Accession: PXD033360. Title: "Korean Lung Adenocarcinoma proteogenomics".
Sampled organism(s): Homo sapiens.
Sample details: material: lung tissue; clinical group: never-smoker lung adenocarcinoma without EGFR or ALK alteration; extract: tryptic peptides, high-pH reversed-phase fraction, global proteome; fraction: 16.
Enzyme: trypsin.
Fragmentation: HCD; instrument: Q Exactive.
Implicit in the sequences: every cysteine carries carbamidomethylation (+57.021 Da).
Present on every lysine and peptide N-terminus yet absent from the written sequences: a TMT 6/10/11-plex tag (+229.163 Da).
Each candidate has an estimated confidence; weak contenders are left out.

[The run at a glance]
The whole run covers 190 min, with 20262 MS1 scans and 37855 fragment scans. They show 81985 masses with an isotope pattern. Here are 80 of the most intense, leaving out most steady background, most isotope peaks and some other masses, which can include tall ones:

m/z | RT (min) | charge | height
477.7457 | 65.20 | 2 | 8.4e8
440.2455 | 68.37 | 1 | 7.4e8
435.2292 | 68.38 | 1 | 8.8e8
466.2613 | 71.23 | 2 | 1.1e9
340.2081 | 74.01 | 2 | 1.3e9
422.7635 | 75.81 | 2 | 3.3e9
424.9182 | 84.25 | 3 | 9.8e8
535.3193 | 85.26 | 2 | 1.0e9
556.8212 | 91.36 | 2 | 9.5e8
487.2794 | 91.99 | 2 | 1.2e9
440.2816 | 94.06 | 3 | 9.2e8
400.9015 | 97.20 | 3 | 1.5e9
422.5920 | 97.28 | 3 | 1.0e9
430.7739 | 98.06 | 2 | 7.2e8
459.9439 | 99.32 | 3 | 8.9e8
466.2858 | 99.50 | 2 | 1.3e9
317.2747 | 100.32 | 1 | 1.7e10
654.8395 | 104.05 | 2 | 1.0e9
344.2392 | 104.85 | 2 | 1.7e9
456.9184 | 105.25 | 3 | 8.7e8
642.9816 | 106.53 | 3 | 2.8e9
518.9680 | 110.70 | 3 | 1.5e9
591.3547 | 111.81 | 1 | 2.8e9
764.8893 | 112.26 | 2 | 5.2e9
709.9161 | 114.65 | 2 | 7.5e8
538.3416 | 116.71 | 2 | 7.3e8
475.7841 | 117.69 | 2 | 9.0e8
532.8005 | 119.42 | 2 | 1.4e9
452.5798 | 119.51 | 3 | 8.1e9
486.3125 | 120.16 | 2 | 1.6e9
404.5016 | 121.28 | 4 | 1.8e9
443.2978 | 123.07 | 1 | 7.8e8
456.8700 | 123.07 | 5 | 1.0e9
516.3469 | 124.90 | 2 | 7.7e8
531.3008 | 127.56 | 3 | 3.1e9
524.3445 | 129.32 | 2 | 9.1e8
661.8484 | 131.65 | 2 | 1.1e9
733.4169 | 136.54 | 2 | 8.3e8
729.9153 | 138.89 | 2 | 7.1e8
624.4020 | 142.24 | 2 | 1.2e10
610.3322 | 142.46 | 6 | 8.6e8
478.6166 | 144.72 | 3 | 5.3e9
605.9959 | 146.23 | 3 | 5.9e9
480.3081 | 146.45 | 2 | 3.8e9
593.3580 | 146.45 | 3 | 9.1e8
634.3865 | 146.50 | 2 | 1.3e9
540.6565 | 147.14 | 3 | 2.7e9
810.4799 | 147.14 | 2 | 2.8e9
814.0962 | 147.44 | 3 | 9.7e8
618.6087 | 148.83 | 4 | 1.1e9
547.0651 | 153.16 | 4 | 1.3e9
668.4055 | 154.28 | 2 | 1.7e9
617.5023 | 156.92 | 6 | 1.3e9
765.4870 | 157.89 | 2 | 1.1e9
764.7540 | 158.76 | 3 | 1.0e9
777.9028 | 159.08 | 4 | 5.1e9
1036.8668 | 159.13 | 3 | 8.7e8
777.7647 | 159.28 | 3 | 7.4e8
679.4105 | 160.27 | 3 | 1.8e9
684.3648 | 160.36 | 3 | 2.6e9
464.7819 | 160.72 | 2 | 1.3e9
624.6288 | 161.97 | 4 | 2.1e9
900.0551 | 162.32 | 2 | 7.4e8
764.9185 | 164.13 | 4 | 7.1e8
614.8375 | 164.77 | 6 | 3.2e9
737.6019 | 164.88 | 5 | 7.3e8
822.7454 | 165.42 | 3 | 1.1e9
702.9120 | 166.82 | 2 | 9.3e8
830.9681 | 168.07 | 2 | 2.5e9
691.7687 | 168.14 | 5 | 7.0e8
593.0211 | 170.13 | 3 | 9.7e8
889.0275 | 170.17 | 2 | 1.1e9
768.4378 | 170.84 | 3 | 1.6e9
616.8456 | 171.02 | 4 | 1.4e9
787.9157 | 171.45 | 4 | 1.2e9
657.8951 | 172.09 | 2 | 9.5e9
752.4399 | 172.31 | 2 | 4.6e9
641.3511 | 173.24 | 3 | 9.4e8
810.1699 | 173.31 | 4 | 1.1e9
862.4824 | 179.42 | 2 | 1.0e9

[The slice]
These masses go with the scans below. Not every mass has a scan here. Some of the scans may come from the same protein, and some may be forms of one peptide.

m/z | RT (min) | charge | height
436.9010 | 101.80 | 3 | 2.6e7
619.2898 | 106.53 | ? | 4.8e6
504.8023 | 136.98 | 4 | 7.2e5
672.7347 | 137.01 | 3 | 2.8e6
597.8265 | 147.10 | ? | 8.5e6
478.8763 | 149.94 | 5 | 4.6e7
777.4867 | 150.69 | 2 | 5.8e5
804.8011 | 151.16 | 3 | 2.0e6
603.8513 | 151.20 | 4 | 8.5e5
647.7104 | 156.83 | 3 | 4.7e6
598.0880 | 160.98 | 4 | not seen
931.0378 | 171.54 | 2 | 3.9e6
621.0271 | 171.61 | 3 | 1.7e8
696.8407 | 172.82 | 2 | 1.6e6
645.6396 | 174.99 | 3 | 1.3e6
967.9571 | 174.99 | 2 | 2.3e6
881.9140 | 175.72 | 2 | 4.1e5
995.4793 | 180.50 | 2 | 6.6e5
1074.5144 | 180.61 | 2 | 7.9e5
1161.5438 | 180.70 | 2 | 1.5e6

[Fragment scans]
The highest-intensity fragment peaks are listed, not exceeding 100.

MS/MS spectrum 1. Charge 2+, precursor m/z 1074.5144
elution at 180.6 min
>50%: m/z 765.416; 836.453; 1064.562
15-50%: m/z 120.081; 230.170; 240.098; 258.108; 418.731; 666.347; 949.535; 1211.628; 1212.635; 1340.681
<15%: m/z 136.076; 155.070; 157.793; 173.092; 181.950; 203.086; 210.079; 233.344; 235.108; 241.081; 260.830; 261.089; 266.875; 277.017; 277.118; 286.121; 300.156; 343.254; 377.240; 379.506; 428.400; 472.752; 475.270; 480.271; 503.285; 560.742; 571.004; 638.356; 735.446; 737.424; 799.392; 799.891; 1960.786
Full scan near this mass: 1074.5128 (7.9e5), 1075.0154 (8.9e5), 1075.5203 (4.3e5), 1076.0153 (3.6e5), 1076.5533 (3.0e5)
Best candidate: LCYVALDFEQEMATAAS 0.99
Peak labels:
120.081 Imm-F
136.076 Imm-Y
173.092 int(AT)
203.086 int(MA)
230.170 whole tag
240.098 int(EQ-H2O)
258.108 int(EQ)
261.089 int(EM)
277.118 int(FE)
300.156 int(ALD)
343.254 b1
503.285 b2
638.356 a3
666.347 b3
737.424 a4
765.416 b4
836.453 b5
949.535 b6
1064.562 b7
1211.628 b8
1212.635 b8 iso1
1340.681 b9

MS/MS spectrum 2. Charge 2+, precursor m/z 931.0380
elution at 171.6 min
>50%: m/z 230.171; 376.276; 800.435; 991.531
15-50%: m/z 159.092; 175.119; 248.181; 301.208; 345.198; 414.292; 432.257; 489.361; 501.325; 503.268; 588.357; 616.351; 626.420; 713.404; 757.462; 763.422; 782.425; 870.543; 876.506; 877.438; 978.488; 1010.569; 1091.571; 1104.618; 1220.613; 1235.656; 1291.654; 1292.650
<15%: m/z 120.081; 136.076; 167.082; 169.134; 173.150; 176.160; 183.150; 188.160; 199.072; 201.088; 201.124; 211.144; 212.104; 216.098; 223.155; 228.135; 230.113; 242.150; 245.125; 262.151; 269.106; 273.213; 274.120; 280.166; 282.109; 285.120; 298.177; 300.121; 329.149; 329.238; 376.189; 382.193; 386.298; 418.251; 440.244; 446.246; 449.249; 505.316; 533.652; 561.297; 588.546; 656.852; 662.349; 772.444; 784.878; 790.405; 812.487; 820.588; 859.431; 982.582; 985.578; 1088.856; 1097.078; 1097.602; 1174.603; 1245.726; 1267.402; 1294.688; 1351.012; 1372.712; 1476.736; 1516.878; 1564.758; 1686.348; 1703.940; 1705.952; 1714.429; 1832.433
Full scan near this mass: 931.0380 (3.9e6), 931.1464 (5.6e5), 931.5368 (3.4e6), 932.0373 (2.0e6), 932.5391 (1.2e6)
Best candidate: DTGIFLDLMHLK 0.99
Peak labels:
120.081 Imm-F
230.171 whole tag
345.198 b1
376.189 int(FLD)
376.276 y1
382.193 int(LMH)
418.251 a2
446.246 b2
489.361 y2
503.268 b3
588.357 a4
616.351 b4
626.420 y3
757.462 y4
763.422 b5
870.543 y5
876.506 b6
985.578 y6
991.531 b7
1104.618 b8
1235.656 b9
1245.726 y8
1372.712 b10
1516.878 y11

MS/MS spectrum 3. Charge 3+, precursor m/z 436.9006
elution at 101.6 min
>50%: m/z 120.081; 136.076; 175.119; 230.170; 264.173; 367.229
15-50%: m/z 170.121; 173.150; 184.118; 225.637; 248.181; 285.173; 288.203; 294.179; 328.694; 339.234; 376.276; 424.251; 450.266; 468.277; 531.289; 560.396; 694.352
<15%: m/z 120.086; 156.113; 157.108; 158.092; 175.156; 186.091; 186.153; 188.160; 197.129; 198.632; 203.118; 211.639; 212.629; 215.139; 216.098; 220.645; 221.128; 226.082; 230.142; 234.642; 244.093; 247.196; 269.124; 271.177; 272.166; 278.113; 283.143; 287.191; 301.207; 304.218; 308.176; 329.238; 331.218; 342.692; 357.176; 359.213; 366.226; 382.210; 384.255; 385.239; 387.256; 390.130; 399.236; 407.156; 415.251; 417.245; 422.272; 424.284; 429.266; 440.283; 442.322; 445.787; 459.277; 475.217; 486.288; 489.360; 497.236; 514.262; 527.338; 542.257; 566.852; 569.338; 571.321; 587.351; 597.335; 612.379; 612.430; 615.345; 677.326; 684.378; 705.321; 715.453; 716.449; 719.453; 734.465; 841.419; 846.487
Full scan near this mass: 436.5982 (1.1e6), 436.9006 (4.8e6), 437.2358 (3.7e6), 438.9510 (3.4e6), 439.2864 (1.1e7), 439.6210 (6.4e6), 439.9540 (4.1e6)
Best candidate: HTFYNELR 0.99
Peak labels:
120.081 Imm-F
136.076 Imm-Y
157.108 y1-H2O
158.092 y1-NH3
175.119 y1
184.118 b1++
216.098 int(NE-CO)
225.637 b2-H2O++
226.082 int(NE-H2O)
230.170 whole tag
234.642 b2++
244.093 int(NE)
271.177 y2-NH3
278.113 int(YN)
288.203 y2
308.176 b3++
339.234 a1
357.176 int(NEL)
367.229 b1
399.236 y3-H2O
407.156 int(YNE)
417.245 y3
440.283 a2
450.266 b2-H2O
468.277 b2
514.262 y4-NH3
531.289 y4
587.351 a3
597.335 b3-H2O
615.345 b3
677.326 y5-NH3
694.352 y5
841.419 y6

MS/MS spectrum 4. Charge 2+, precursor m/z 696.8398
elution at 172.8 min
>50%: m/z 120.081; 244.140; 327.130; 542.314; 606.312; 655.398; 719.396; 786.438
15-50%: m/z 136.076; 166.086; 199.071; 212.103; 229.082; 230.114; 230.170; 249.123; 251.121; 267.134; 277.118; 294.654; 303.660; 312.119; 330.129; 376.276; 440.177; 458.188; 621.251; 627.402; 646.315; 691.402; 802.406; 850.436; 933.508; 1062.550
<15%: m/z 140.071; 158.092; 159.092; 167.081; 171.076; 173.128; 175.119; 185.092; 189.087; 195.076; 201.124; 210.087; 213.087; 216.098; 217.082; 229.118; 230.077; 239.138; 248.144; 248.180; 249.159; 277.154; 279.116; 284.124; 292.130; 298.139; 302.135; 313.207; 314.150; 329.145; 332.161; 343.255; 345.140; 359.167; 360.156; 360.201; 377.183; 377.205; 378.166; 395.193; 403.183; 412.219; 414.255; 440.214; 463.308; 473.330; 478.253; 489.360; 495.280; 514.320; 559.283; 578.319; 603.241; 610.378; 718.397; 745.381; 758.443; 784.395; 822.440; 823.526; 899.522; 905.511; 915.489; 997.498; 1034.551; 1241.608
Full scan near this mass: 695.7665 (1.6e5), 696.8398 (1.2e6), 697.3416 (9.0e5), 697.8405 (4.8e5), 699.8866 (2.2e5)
Best candidate: M(+15.99)TQIMFETF 0.99
Peak labels:
120.081 Imm-F
166.086 y1
230.170 whole tag
249.123 y2-H2O
267.134 y2
377.205 b1
378.166 y3-H2O
414.255 b2-CH4SO
478.253 b2
542.314 b3-CH4SO
578.319 a3
606.312 b3
655.398 b4-CH4SO
691.402 a4
719.396 b4
786.438 b5-CH4SO
822.440 a5
850.436 b5
933.508 b6-CH4SO
997.498 b6
1062.550 b7-CH4SO

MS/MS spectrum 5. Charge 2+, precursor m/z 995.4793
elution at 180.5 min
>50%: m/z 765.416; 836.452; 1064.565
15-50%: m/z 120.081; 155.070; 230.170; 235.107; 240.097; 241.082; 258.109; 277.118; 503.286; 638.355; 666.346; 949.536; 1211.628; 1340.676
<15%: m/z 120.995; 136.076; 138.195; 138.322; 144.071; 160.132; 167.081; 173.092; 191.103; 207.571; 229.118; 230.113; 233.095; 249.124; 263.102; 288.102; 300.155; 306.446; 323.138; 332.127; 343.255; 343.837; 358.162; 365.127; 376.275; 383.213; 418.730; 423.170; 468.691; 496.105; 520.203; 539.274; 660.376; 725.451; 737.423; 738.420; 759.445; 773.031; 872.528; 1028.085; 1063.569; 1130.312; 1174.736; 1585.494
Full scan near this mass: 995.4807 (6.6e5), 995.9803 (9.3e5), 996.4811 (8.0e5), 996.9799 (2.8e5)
Against scan 1, the neutral mass is about 158.07 Da lighter. Shared peaks include scan 1's b2, b3, b4, b5, b6, b7, b8 and b9.
Best candidate: LCYVALDFEQEMATA 0.99
Peak labels:
120.081 Imm-F
136.076 Imm-Y
173.092 y2-H2O
191.103 y2
229.118 int(LD)
230.113 int(EQ-CO)
230.170 whole tag
235.107 int(DF-CO)
240.097 int(EQ-H2O)
249.124 int(FE-CO)
258.109 int(EQ)
263.102 int(DF)
277.118 int(FE)
300.155 int(ALD)
332.127 int(EMA)
343.255 b1
423.170 int(CYV)
503.286 b2
520.203 int(DFEQ)
638.355 a3
666.346 b3
737.423 a4
765.416 b4
836.452 b5
949.536 b6
1064.565 b7
1211.628 b8
1340.676 b9

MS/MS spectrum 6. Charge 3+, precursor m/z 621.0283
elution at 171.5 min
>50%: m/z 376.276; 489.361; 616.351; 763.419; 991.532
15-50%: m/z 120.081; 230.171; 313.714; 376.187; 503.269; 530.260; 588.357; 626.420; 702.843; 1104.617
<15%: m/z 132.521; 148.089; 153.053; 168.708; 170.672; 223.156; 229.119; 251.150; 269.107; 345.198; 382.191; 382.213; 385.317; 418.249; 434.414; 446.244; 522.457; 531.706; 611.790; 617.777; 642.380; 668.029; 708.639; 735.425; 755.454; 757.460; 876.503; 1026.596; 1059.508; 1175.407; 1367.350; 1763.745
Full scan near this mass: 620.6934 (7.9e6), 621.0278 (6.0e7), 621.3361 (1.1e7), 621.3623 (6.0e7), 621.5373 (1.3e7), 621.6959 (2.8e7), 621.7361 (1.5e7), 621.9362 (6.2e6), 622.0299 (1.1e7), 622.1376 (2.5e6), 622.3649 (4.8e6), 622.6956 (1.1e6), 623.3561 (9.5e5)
Same neutral mass as scan 2, in a different charge state and at about the same time. The peaks in common include that scan's b5, b6, b7, b8, y1, y2, y3 and y4.
Best candidate: DTGIFLDLMHLK 0.99
Peak labels:
120.081 Imm-F
223.156 int(HL-CO)
229.119 int(LD)
230.171 whole tag
251.150 int(HL)
269.107 int(MH)
313.714 y3++
345.198 b1
376.187 int(FLD)
376.276 y1
382.191 int(LMH)
418.249 a2
446.244 b2
489.361 y2
503.269 b3
588.357 a4
616.351 b4
626.420 y3
735.425 a5
757.460 y4
763.419 b5
876.503 b6
991.532 b7
1104.617 b8

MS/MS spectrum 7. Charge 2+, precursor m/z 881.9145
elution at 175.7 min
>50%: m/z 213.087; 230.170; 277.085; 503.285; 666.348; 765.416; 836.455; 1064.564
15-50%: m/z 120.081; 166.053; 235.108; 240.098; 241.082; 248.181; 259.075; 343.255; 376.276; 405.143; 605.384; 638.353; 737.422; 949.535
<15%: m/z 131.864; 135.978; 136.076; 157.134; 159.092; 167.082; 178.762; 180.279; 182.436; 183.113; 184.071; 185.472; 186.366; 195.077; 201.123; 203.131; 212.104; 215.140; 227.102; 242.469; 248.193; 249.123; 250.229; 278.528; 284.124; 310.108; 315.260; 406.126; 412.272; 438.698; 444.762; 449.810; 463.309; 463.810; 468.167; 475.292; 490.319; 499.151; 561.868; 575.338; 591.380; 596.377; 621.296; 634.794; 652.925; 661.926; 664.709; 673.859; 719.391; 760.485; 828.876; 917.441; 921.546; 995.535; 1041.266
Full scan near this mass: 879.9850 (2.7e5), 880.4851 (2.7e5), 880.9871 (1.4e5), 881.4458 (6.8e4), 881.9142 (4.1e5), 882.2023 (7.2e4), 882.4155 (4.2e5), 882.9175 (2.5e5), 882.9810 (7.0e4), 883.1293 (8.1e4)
Compared with scan 5, this peptide measures about 227.13 Da lighter. The peaks in common include scan 5's b1, b2, b3, b4, b5, b6 and b7.
Best candidate: LCYVALDFEQEM(+15.99) 0.99
Peak labels:
120.081 Imm-F
136.076 Imm-Y
166.053 y1
230.170 whole tag
277.085 y2-H2O
315.260 a1
343.255 b1
405.143 y3-H2O
406.126 y3-NH3
475.292 a2
503.285 b2
638.353 a3
666.348 b3
737.422 a4
765.416 b4
836.455 b5
921.546 a6
949.535 b6
1064.564 b7

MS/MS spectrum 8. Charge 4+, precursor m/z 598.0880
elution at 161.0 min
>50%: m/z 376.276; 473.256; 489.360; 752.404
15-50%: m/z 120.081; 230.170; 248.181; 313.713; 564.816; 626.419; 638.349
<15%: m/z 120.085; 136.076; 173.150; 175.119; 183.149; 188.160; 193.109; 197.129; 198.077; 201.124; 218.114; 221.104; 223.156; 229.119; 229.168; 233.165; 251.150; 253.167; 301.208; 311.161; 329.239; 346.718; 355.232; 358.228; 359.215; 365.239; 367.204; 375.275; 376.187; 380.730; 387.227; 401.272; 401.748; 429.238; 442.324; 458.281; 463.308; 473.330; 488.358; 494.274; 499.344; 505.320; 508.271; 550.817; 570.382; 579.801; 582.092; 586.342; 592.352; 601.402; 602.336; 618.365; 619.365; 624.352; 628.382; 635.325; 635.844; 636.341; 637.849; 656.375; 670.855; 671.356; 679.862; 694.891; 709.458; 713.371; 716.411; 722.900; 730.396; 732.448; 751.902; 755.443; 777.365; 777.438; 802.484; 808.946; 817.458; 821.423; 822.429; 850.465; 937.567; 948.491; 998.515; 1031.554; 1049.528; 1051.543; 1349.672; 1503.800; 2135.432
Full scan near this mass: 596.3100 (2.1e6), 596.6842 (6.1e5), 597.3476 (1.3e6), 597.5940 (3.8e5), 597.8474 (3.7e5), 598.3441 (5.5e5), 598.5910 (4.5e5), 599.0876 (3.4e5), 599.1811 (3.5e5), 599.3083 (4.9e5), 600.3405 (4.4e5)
Relative to scan 6, this peptide measures about 528.26 Da heavier. Recurring here: scan 6's y1, y2, y3 and y3++.
Best candidate: AGDLRDTGIFLDLM(+15.99)HLK 0.99
Peak labels:
120.081 Imm-F
201.124 int(DL-CO)
223.156 int(HL-CO)
229.119 int(DL)
230.170 whole tag
251.150 int(HL)
301.208 b1
313.713 y3++
355.232 y4-CH4SO++
358.228 b2
376.187 int(FLD)
376.276 y1
387.227 y4++
429.238 b6++
473.256 b3
489.360 y2
508.271 b8++
564.816 b9++
582.092 prec-CH4SO++++
586.342 b4
626.419 y3
638.349 b10++
694.891 b11++
709.458 y4-CH4SO
716.411 y10++
752.404 b12++
755.443 y4-H2O
808.946 b13++
937.567 y6-CH4SO
998.515 b8-NH3
1503.800 b12

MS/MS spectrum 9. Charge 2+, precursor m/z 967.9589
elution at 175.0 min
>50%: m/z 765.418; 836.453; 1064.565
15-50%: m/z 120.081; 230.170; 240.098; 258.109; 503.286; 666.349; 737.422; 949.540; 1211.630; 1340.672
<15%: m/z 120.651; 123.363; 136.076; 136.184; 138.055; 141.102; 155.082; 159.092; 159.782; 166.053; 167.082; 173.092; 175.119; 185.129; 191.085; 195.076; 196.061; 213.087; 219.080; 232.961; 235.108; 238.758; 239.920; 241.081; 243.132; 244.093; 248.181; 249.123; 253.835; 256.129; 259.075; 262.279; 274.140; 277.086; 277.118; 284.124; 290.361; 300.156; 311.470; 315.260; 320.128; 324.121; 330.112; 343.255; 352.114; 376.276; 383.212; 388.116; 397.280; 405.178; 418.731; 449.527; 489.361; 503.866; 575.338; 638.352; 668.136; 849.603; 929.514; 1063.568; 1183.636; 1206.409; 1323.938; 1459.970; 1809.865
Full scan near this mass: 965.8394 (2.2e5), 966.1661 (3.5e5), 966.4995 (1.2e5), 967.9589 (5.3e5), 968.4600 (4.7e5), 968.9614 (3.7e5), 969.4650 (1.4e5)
Relative to scan 7, this peptide measures about 172.09 Da heavier. Recurring here: scan 7's b1, b2, b3, b4, b5, b6 and b7.
Best candidate: LCYVALDFEQEM(+15.99)AT 0.99
Peak labels:
120.081 Imm-F
136.076 Imm-Y
173.092 y2-H2O
185.129 int(AL)
191.085 int(M(+15.99)A-CO)
219.080 int(M(+15.99)A)
230.170 whole tag
240.098 int(EQ-H2O)
249.123 int(FE-CO)
258.109 int(EQ)
259.075 int(EM(+15.99)-H2O)
274.140 y3-CH4SO
277.086 int(EM(+15.99))
277.118 int(FE)
300.156 int(ALD)
315.260 a1
320.128 y3-H2O
343.255 b1
405.178 int(FEQ)
503.286 b2
638.352 a3
666.349 b3
737.422 a4
765.418 b4
836.453 b5
949.540 b6
1064.565 b7
1183.636 a8
1211.630 b8
1340.672 b9

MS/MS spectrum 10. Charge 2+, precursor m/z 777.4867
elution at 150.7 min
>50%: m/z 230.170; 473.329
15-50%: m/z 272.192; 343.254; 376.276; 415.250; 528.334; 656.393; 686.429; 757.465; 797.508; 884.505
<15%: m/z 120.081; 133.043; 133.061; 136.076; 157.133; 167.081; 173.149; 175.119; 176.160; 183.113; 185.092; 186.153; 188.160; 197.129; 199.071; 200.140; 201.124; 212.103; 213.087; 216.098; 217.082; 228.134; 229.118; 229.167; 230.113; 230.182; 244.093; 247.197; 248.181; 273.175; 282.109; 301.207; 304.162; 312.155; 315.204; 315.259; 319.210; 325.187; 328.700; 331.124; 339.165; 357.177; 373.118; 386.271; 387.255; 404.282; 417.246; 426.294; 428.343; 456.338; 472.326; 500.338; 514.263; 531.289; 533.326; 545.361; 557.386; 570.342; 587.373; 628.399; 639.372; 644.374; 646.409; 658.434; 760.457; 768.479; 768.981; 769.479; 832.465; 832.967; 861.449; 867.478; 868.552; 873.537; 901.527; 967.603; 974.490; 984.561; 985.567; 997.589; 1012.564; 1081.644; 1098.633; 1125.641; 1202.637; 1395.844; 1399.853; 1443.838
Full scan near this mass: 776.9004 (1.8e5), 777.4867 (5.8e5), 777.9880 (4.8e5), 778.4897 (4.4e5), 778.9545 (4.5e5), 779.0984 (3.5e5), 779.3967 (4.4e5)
Best candidate: LLTEAPLNPK 0.99
Peak labels:
230.170 whole tag
315.259 a1
325.187 int(PLN)
343.254 b1
376.276 y1
428.343 a2
456.338 b2
473.329 y2
557.386 b3
570.342 y3-NH3
587.373 y3
658.434 a4
686.429 b4
757.465 b5
768.479 prec-H2O++
768.981 prec-NH3++
797.508 y5
868.552 y6
967.603 b7
997.589 y7
1081.644 b8
1098.633 y8

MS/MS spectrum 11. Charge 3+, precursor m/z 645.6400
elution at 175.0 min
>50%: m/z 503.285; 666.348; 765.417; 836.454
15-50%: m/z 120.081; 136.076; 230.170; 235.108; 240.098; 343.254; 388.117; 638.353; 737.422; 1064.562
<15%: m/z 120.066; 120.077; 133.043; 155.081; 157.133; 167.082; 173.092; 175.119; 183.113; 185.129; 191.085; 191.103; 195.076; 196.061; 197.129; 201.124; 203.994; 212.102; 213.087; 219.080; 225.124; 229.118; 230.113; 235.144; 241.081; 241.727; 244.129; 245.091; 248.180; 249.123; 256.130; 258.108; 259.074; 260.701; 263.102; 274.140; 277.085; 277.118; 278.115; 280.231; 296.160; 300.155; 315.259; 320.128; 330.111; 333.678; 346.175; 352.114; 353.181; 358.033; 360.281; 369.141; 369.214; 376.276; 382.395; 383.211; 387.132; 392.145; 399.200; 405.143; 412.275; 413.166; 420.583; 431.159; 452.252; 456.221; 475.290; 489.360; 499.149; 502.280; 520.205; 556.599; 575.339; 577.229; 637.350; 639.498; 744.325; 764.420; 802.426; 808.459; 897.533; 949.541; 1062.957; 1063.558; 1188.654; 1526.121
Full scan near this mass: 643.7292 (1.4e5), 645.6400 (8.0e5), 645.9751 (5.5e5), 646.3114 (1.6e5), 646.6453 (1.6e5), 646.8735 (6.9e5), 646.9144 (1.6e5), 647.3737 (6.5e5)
Same neutral mass as scan 9, at another charge and at about the same time. Shared peaks include scan 9's b1, b2, b3, b4, b5, b6 and b7.
Best candidate: LCYVALDFEQEM(+15.99)AT 0.99
Peak labels:
120.066 y1
120.081 Imm-F
133.043 Imm-C(cam)
136.076 Imm-Y
157.133 int(AL-CO)
173.092 y2-H2O
185.129 int(AL)
191.085 int(M(+15.99)A-CO)
191.103 y2
201.124 int(LD-CO)
219.080 int(M(+15.99)A)
229.118 int(LD)
230.113 int(EQ-CO)
230.170 whole tag
235.108 int(DF-CO)
240.098 int(EQ-H2O)
249.123 int(FE-CO)
258.108 int(EQ)
259.074 int(EM(+15.99)-H2O)
263.102 int(DF)
274.140 y3-CH4SO
277.085 int(EM(+15.99))
277.118 int(FE)
300.155 int(ALD)
315.259 a1
320.128 y3-H2O
343.254 b1
387.132 int(QEM(+15.99)-H2O)
392.145 int(DFE)
405.143 int(QEM(+15.99))
475.290 a2
503.285 b2
520.205 int(DFEQ)
577.229 y5-H2O
638.353 a3
666.348 b3
737.422 a4
765.417 b4
808.459 a5
836.454 b5
949.541 b6
1064.562 b7

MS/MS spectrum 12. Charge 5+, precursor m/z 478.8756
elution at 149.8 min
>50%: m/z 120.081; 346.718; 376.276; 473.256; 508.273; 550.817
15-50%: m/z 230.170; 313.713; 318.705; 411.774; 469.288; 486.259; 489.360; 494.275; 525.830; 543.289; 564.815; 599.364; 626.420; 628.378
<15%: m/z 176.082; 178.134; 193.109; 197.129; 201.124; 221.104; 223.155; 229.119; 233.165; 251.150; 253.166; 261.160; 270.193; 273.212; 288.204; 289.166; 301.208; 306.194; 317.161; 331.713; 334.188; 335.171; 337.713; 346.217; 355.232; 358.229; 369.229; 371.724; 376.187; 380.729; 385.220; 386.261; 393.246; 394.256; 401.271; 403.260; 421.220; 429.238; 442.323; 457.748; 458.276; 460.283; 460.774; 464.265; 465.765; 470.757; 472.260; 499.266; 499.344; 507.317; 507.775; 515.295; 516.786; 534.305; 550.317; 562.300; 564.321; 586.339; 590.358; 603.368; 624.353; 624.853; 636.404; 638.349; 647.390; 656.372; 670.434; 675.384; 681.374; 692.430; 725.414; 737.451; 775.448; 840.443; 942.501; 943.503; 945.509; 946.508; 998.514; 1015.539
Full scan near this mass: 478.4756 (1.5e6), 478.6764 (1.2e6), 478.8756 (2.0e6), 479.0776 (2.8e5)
Best candidate: AGDLRDTGIFLDLM(+15.99)HLK at M+1 0.90
Peak labels:
120.081 Imm-F
201.124 int(DL-CO)
223.155 int(HL-CO)
229.119 int(DL)
230.170 whole tag
233.165 int(IF-CO)
251.150 int(HL)
261.160 int(IF)
270.193 int(LR)
273.212 a1
301.208 b1
313.713 y3++
358.229 b2
371.724 b5++
376.187 int(FLD)
376.276 y1
385.220 int(DLR)
429.238 b6++
470.757 b7-H2O++
473.256 b3
489.360 y2
499.266 b8-H2O++
508.273 b8++
564.815 b9++
586.339 b4
626.420 y3
638.349 b10++
725.414 b5-NH3
840.443 b6-NH3
998.514 b8-NH3
1015.539 b8

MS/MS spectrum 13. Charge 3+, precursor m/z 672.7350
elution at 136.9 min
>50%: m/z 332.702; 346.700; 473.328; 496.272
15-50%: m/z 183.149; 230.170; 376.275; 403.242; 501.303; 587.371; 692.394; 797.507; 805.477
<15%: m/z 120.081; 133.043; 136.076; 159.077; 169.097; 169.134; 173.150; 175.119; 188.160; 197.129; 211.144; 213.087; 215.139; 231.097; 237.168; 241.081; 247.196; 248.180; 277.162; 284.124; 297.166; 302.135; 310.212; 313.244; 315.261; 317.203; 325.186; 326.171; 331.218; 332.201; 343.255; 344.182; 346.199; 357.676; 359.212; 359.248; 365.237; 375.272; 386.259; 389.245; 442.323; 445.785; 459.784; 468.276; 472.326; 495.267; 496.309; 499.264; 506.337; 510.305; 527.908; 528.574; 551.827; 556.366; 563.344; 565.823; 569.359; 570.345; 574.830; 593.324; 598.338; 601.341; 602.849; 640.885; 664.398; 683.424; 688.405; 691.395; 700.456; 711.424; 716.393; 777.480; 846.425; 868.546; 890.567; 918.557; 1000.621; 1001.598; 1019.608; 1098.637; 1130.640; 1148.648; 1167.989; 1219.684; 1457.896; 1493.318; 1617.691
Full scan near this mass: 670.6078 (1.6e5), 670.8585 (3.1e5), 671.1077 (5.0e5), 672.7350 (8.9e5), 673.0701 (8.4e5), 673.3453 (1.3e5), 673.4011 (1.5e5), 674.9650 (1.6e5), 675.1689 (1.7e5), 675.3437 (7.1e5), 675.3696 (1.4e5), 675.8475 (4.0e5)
Relative to scan 10, the neutral mass is about 462.22 Da heavier. Recurring here: that scan's y1, y2, y3, y5, y6 and y8. Moved by the same mass: that scan's b1 to 805.477 (b5 here), b2 to 918.557 (b6 here), b3 to 1019.608 (b7 here), b4 to 1148.648 (b8 here), b5 to 1219.684 (b9 here).
Best candidate: EHPVLLTEAPLNPK 0.99
Peak labels:
169.097 int(AP)
169.134 int(PV-CO)
183.149 int(PL-CO)
197.129 int(PV)
211.144 int(PL)
213.087 int(TE-H2O)
215.139 int(LT)
230.170 whole tag
231.097 int(TE)
237.168 y2++
284.124 int(TEA-H2O)
297.166 b3++
302.135 int(TEA)
310.212 int(PVL)
325.186 int(PLN)
326.171 int(LTE-H2O)
331.218 a1
344.182 int(LTE)
346.700 b4++
359.212 b1
359.248 y1-NH3
376.275 y1
403.242 b5++
459.784 b6++
468.276 a2
473.328 y2
496.272 b2
501.303 b7-H2O++
510.305 b7++
565.823 b8-H2O++
569.359 y3-H2O
570.345 y3-NH3
574.830 b8++
587.371 y3
593.324 b3
601.341 b9-H2O++
664.398 a4
683.424 y4-NH3
692.394 b4
700.456 y4
777.480 a5
797.507 y5
805.477 b5
868.546 y6
890.567 a6
918.557 b6
1001.598 b7-H2O
1019.608 b7
1098.637 y8
1130.640 b8-H2O
1148.648 b8
1219.684 b9

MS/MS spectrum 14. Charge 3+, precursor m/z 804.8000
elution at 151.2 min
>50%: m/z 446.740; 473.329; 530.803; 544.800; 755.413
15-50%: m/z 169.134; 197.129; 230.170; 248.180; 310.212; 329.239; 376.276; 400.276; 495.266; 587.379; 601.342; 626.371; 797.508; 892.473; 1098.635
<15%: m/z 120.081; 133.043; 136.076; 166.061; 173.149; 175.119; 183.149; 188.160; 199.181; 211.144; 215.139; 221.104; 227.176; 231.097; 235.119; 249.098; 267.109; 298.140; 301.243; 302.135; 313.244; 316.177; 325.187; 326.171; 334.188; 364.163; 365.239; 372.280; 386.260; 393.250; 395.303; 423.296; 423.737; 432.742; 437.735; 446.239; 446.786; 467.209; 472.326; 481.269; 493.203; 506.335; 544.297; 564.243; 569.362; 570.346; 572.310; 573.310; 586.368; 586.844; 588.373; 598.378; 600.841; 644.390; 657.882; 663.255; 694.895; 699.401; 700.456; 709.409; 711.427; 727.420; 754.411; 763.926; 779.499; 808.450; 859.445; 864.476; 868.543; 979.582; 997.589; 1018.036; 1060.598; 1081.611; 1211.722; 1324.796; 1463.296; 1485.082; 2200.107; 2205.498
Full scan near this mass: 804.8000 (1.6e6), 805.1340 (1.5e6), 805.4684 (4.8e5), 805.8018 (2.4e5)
Relative to scan 13, this peptide measures about 396.19 Da heavier. Shared peaks include scan 13's y1, y2, y4, y5, y6 and y8. Moved by the same mass, divided by the ion's charge: scan 13's b1 to 755.413 (b5 here), b2 to 892.473 (b6 here), b3++ to 495.266 (b7++ here), b4++ to 544.800 (b8++ here), b5++ to 601.342 (b9++ here).
Best candidate: VAPEEHPVLLTEAPLNPK 0.99
Peak labels:
169.134 int(PV-CO)
183.149 int(PL-CO)
197.129 int(PV)
199.181 int(LL-CO)
211.144 int(PL)
215.139 int(LT)
227.176 int(LL)
230.170 whole tag
231.097 int(TE)
235.119 int(HP)
249.098 int(EH-H2O)
267.109 int(EH)
298.140 int(APE)
301.243 a1
302.135 int(TEA)
310.212 int(PVL)
325.187 int(PLN)
329.239 b1
334.188 int(HPV)
364.163 int(EHP)
372.280 a2
376.276 y1
400.276 b2
423.296 int(PVLL)
437.735 b6-H2O++
446.740 b6++
473.329 y2
493.203 int(PEEH)
495.266 b7++
544.800 b8++
569.362 y3-H2O
570.346 y3-NH3
598.378 a4
601.342 b9++
626.371 b4
657.882 b10++
699.401 b11-H2O++
700.456 y4
727.420 a5
755.413 b5
763.926 b12-H2O++
797.508 y5
808.450 b13++
864.476 a6
868.543 y6
892.473 b6
979.582 y7-H2O
997.589 y7
1081.611 y8-NH3
1098.635 y8
1211.722 y9
1324.796 y10

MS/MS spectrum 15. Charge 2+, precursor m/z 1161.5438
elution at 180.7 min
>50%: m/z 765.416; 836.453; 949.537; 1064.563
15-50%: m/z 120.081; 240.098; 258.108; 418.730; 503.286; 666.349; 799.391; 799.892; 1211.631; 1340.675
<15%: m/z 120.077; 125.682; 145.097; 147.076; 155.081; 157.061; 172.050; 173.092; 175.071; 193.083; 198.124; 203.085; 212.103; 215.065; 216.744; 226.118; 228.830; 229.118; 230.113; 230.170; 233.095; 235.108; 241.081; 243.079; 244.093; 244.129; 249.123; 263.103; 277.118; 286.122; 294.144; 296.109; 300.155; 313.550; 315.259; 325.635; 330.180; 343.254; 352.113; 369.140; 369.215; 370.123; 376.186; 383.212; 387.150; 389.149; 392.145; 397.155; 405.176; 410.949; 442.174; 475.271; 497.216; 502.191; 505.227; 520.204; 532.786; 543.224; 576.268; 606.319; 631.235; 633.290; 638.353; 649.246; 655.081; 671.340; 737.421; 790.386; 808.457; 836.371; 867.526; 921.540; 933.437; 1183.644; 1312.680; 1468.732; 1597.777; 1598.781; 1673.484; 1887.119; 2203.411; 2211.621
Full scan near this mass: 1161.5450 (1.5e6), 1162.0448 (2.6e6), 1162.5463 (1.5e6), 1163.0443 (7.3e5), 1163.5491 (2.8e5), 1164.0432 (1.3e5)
Against scan 1, the neutral mass is about 174.06 Da heavier. The peaks in common include that scan's b2, b3, b4, b5, b6, b7, b8 and b9.
Best candidate: LCYVALDFEQEMATAASSS 0.99
Peak labels:
120.081 Imm-F
145.097 int(AT-CO)
155.081 int(AT-H2O)
173.092 int(AT)
175.071 y2-H2O
193.083 y2
203.085 int(MA)
212.103 int(AAS-H2O)
226.118 int(ATA-H2O)
229.118 int(LD)
230.113 int(AAS)
230.170 whole tag
235.108 int(DF-CO)
240.098 int(EQ-H2O)
244.129 int(ATA)
249.123 int(FE-CO)
258.108 int(EQ)
263.103 int(DF)
277.118 int(FE)
300.155 int(ALD)
315.259 a1
343.254 b1
369.140 int(EQE-H2O)
376.186 int(LDF)
387.150 int(EQE)
389.149 int(QEM)
392.145 int(DFE)
405.176 int(FEQ)
503.286 b2
505.227 y6-H2O
520.204 int(DFEQ)
576.268 y7-H2O
638.353 a3
666.349 b3
737.421 a4
765.416 b4
808.457 a5
836.453 b5
921.540 a6
949.537 b6
1064.563 b7
1183.644 a8
1211.631 b8
1312.680 a9
1340.675 b9
1468.732 b10
1597.777 b11
1598.781 b11 iso1

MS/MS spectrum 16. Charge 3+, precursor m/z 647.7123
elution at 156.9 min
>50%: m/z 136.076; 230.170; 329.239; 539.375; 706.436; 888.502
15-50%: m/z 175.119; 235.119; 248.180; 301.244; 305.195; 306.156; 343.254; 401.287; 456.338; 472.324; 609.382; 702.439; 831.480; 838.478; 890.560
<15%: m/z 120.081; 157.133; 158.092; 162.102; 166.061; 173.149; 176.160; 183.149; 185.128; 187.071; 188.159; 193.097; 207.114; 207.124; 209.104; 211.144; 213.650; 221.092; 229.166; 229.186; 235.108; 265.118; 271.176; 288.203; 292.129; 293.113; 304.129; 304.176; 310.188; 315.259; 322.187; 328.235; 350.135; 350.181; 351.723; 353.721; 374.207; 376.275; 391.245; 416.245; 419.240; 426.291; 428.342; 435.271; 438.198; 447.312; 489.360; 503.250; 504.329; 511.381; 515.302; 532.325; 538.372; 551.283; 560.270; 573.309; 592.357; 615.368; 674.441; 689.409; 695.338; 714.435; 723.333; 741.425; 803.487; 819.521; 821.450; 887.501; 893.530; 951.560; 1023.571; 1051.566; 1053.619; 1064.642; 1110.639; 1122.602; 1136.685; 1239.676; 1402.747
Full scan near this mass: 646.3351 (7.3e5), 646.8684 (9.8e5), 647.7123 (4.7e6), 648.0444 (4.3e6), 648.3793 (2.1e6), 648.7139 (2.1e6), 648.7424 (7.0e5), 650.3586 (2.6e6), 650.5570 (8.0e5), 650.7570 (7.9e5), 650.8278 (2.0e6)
Best candidate: VPIYEGYALPHAILR 0.99
Peak labels:
136.076 Imm-Y
157.133 int(AL-CO)
158.092 y1-NH3
175.119 y1
183.149 int(PI-CO)
185.128 int(AL)
187.071 int(EG)
193.097 int(GY-CO)
207.114 int(YA-CO)
207.124 int(PH-CO)
209.104 int(HA)
211.144 int(PI)
221.092 int(GY)
230.170 whole tag
235.108 int(YA)
235.119 int(PH)
265.118 int(YE-CO)
271.176 y2-NH3
288.203 y2
292.129 int(GYA)
293.113 int(YE)
301.244 a1
305.195 y5++
306.156 int(PHA)
322.187 int(HAI)
329.239 b1
350.135 int(YEG)
353.721 y6++
374.207 int(PIY)
401.287 y3
419.240 int(ALPH)
426.291 b2
435.271 int(HAIL)
472.324 y4
503.250 int(PIYE)
511.381 a3
532.325 int(PHAIL)
539.375 b3
560.270 int(PIYEG)
592.357 y5-NH3
609.382 y5
674.441 a4
689.409 y6-NH3
702.439 b4
706.436 y6
723.333 int(PIYEGY)
803.487 a5
819.521 y7
831.480 b5
888.502 b6
890.560 y8
1023.571 a7
1051.566 b7
1053.619 y9
1110.639 y10
1122.602 b8
1239.676 y11
1402.747 y12

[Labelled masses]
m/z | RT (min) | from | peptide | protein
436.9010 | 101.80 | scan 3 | HTFYNELR | ACTB (or a close relative)
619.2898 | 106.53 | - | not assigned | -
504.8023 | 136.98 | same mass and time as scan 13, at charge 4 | EHPVLLTEAPLNPK | ACTB (or a close relative)
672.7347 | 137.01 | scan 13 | EHPVLLTEAPLNPK | ACTB (or a close relative)
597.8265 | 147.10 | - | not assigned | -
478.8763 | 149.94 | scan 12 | AGDLRDTGIFLDLM(+15.99)HLK at M+1 | XRCC6
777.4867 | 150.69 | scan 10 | LLTEAPLNPK | ACTB (or a close relative)
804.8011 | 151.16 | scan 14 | VAPEEHPVLLTEAPLNPK | ACTB (or a close relative)
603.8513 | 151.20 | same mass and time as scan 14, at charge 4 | VAPEEHPVLLTEAPLNPK | ACTB (or a close relative)
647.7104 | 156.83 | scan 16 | VPIYEGYALPHAILR | ACTB (or a close relative)
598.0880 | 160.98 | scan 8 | AGDLRDTGIFLDLM(+15.99)HLK | XRCC6
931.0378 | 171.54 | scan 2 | DTGIFLDLMHLK | XRCC6
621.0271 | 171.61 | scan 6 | DTGIFLDLMHLK | XRCC6
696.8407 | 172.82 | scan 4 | M(+15.99)TQIMFETF | ACTB (or a close relative)
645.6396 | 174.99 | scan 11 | LCYVALDFEQEM(+15.99)AT | ACTB (or a close relative)
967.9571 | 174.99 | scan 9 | LCYVALDFEQEM(+15.99)AT | ACTB (or a close relative)
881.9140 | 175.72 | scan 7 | LCYVALDFEQEM(+15.99) | ACTB (or a close relative)
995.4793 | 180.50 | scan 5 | LCYVALDFEQEMATA | ACTB (or a close relative)
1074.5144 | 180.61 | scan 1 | LCYVALDFEQEMATAAS | ACTB (or a close relative)
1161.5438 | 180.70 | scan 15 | LCYVALDFEQEMATAASSS | ACTB (or a close relative)

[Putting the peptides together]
- Scans 1, 3, 4, 5, 7, 9, 10, 11, 13, 14, 15 and 16: 11 peptides of Actin, cytoplasmic 1 (ACTB, P60709). These scans cover residues 88-113, 119-127, 163-177 and 216-234 of its 375 residues. Each could also come from a close relative.
- Scans 2, 6, 8 and 12: 2 peptides of X-ray repair cross-complementing protein 6 (XRCC6, P12956). These scans cover residues 190-206 of its 609 residues.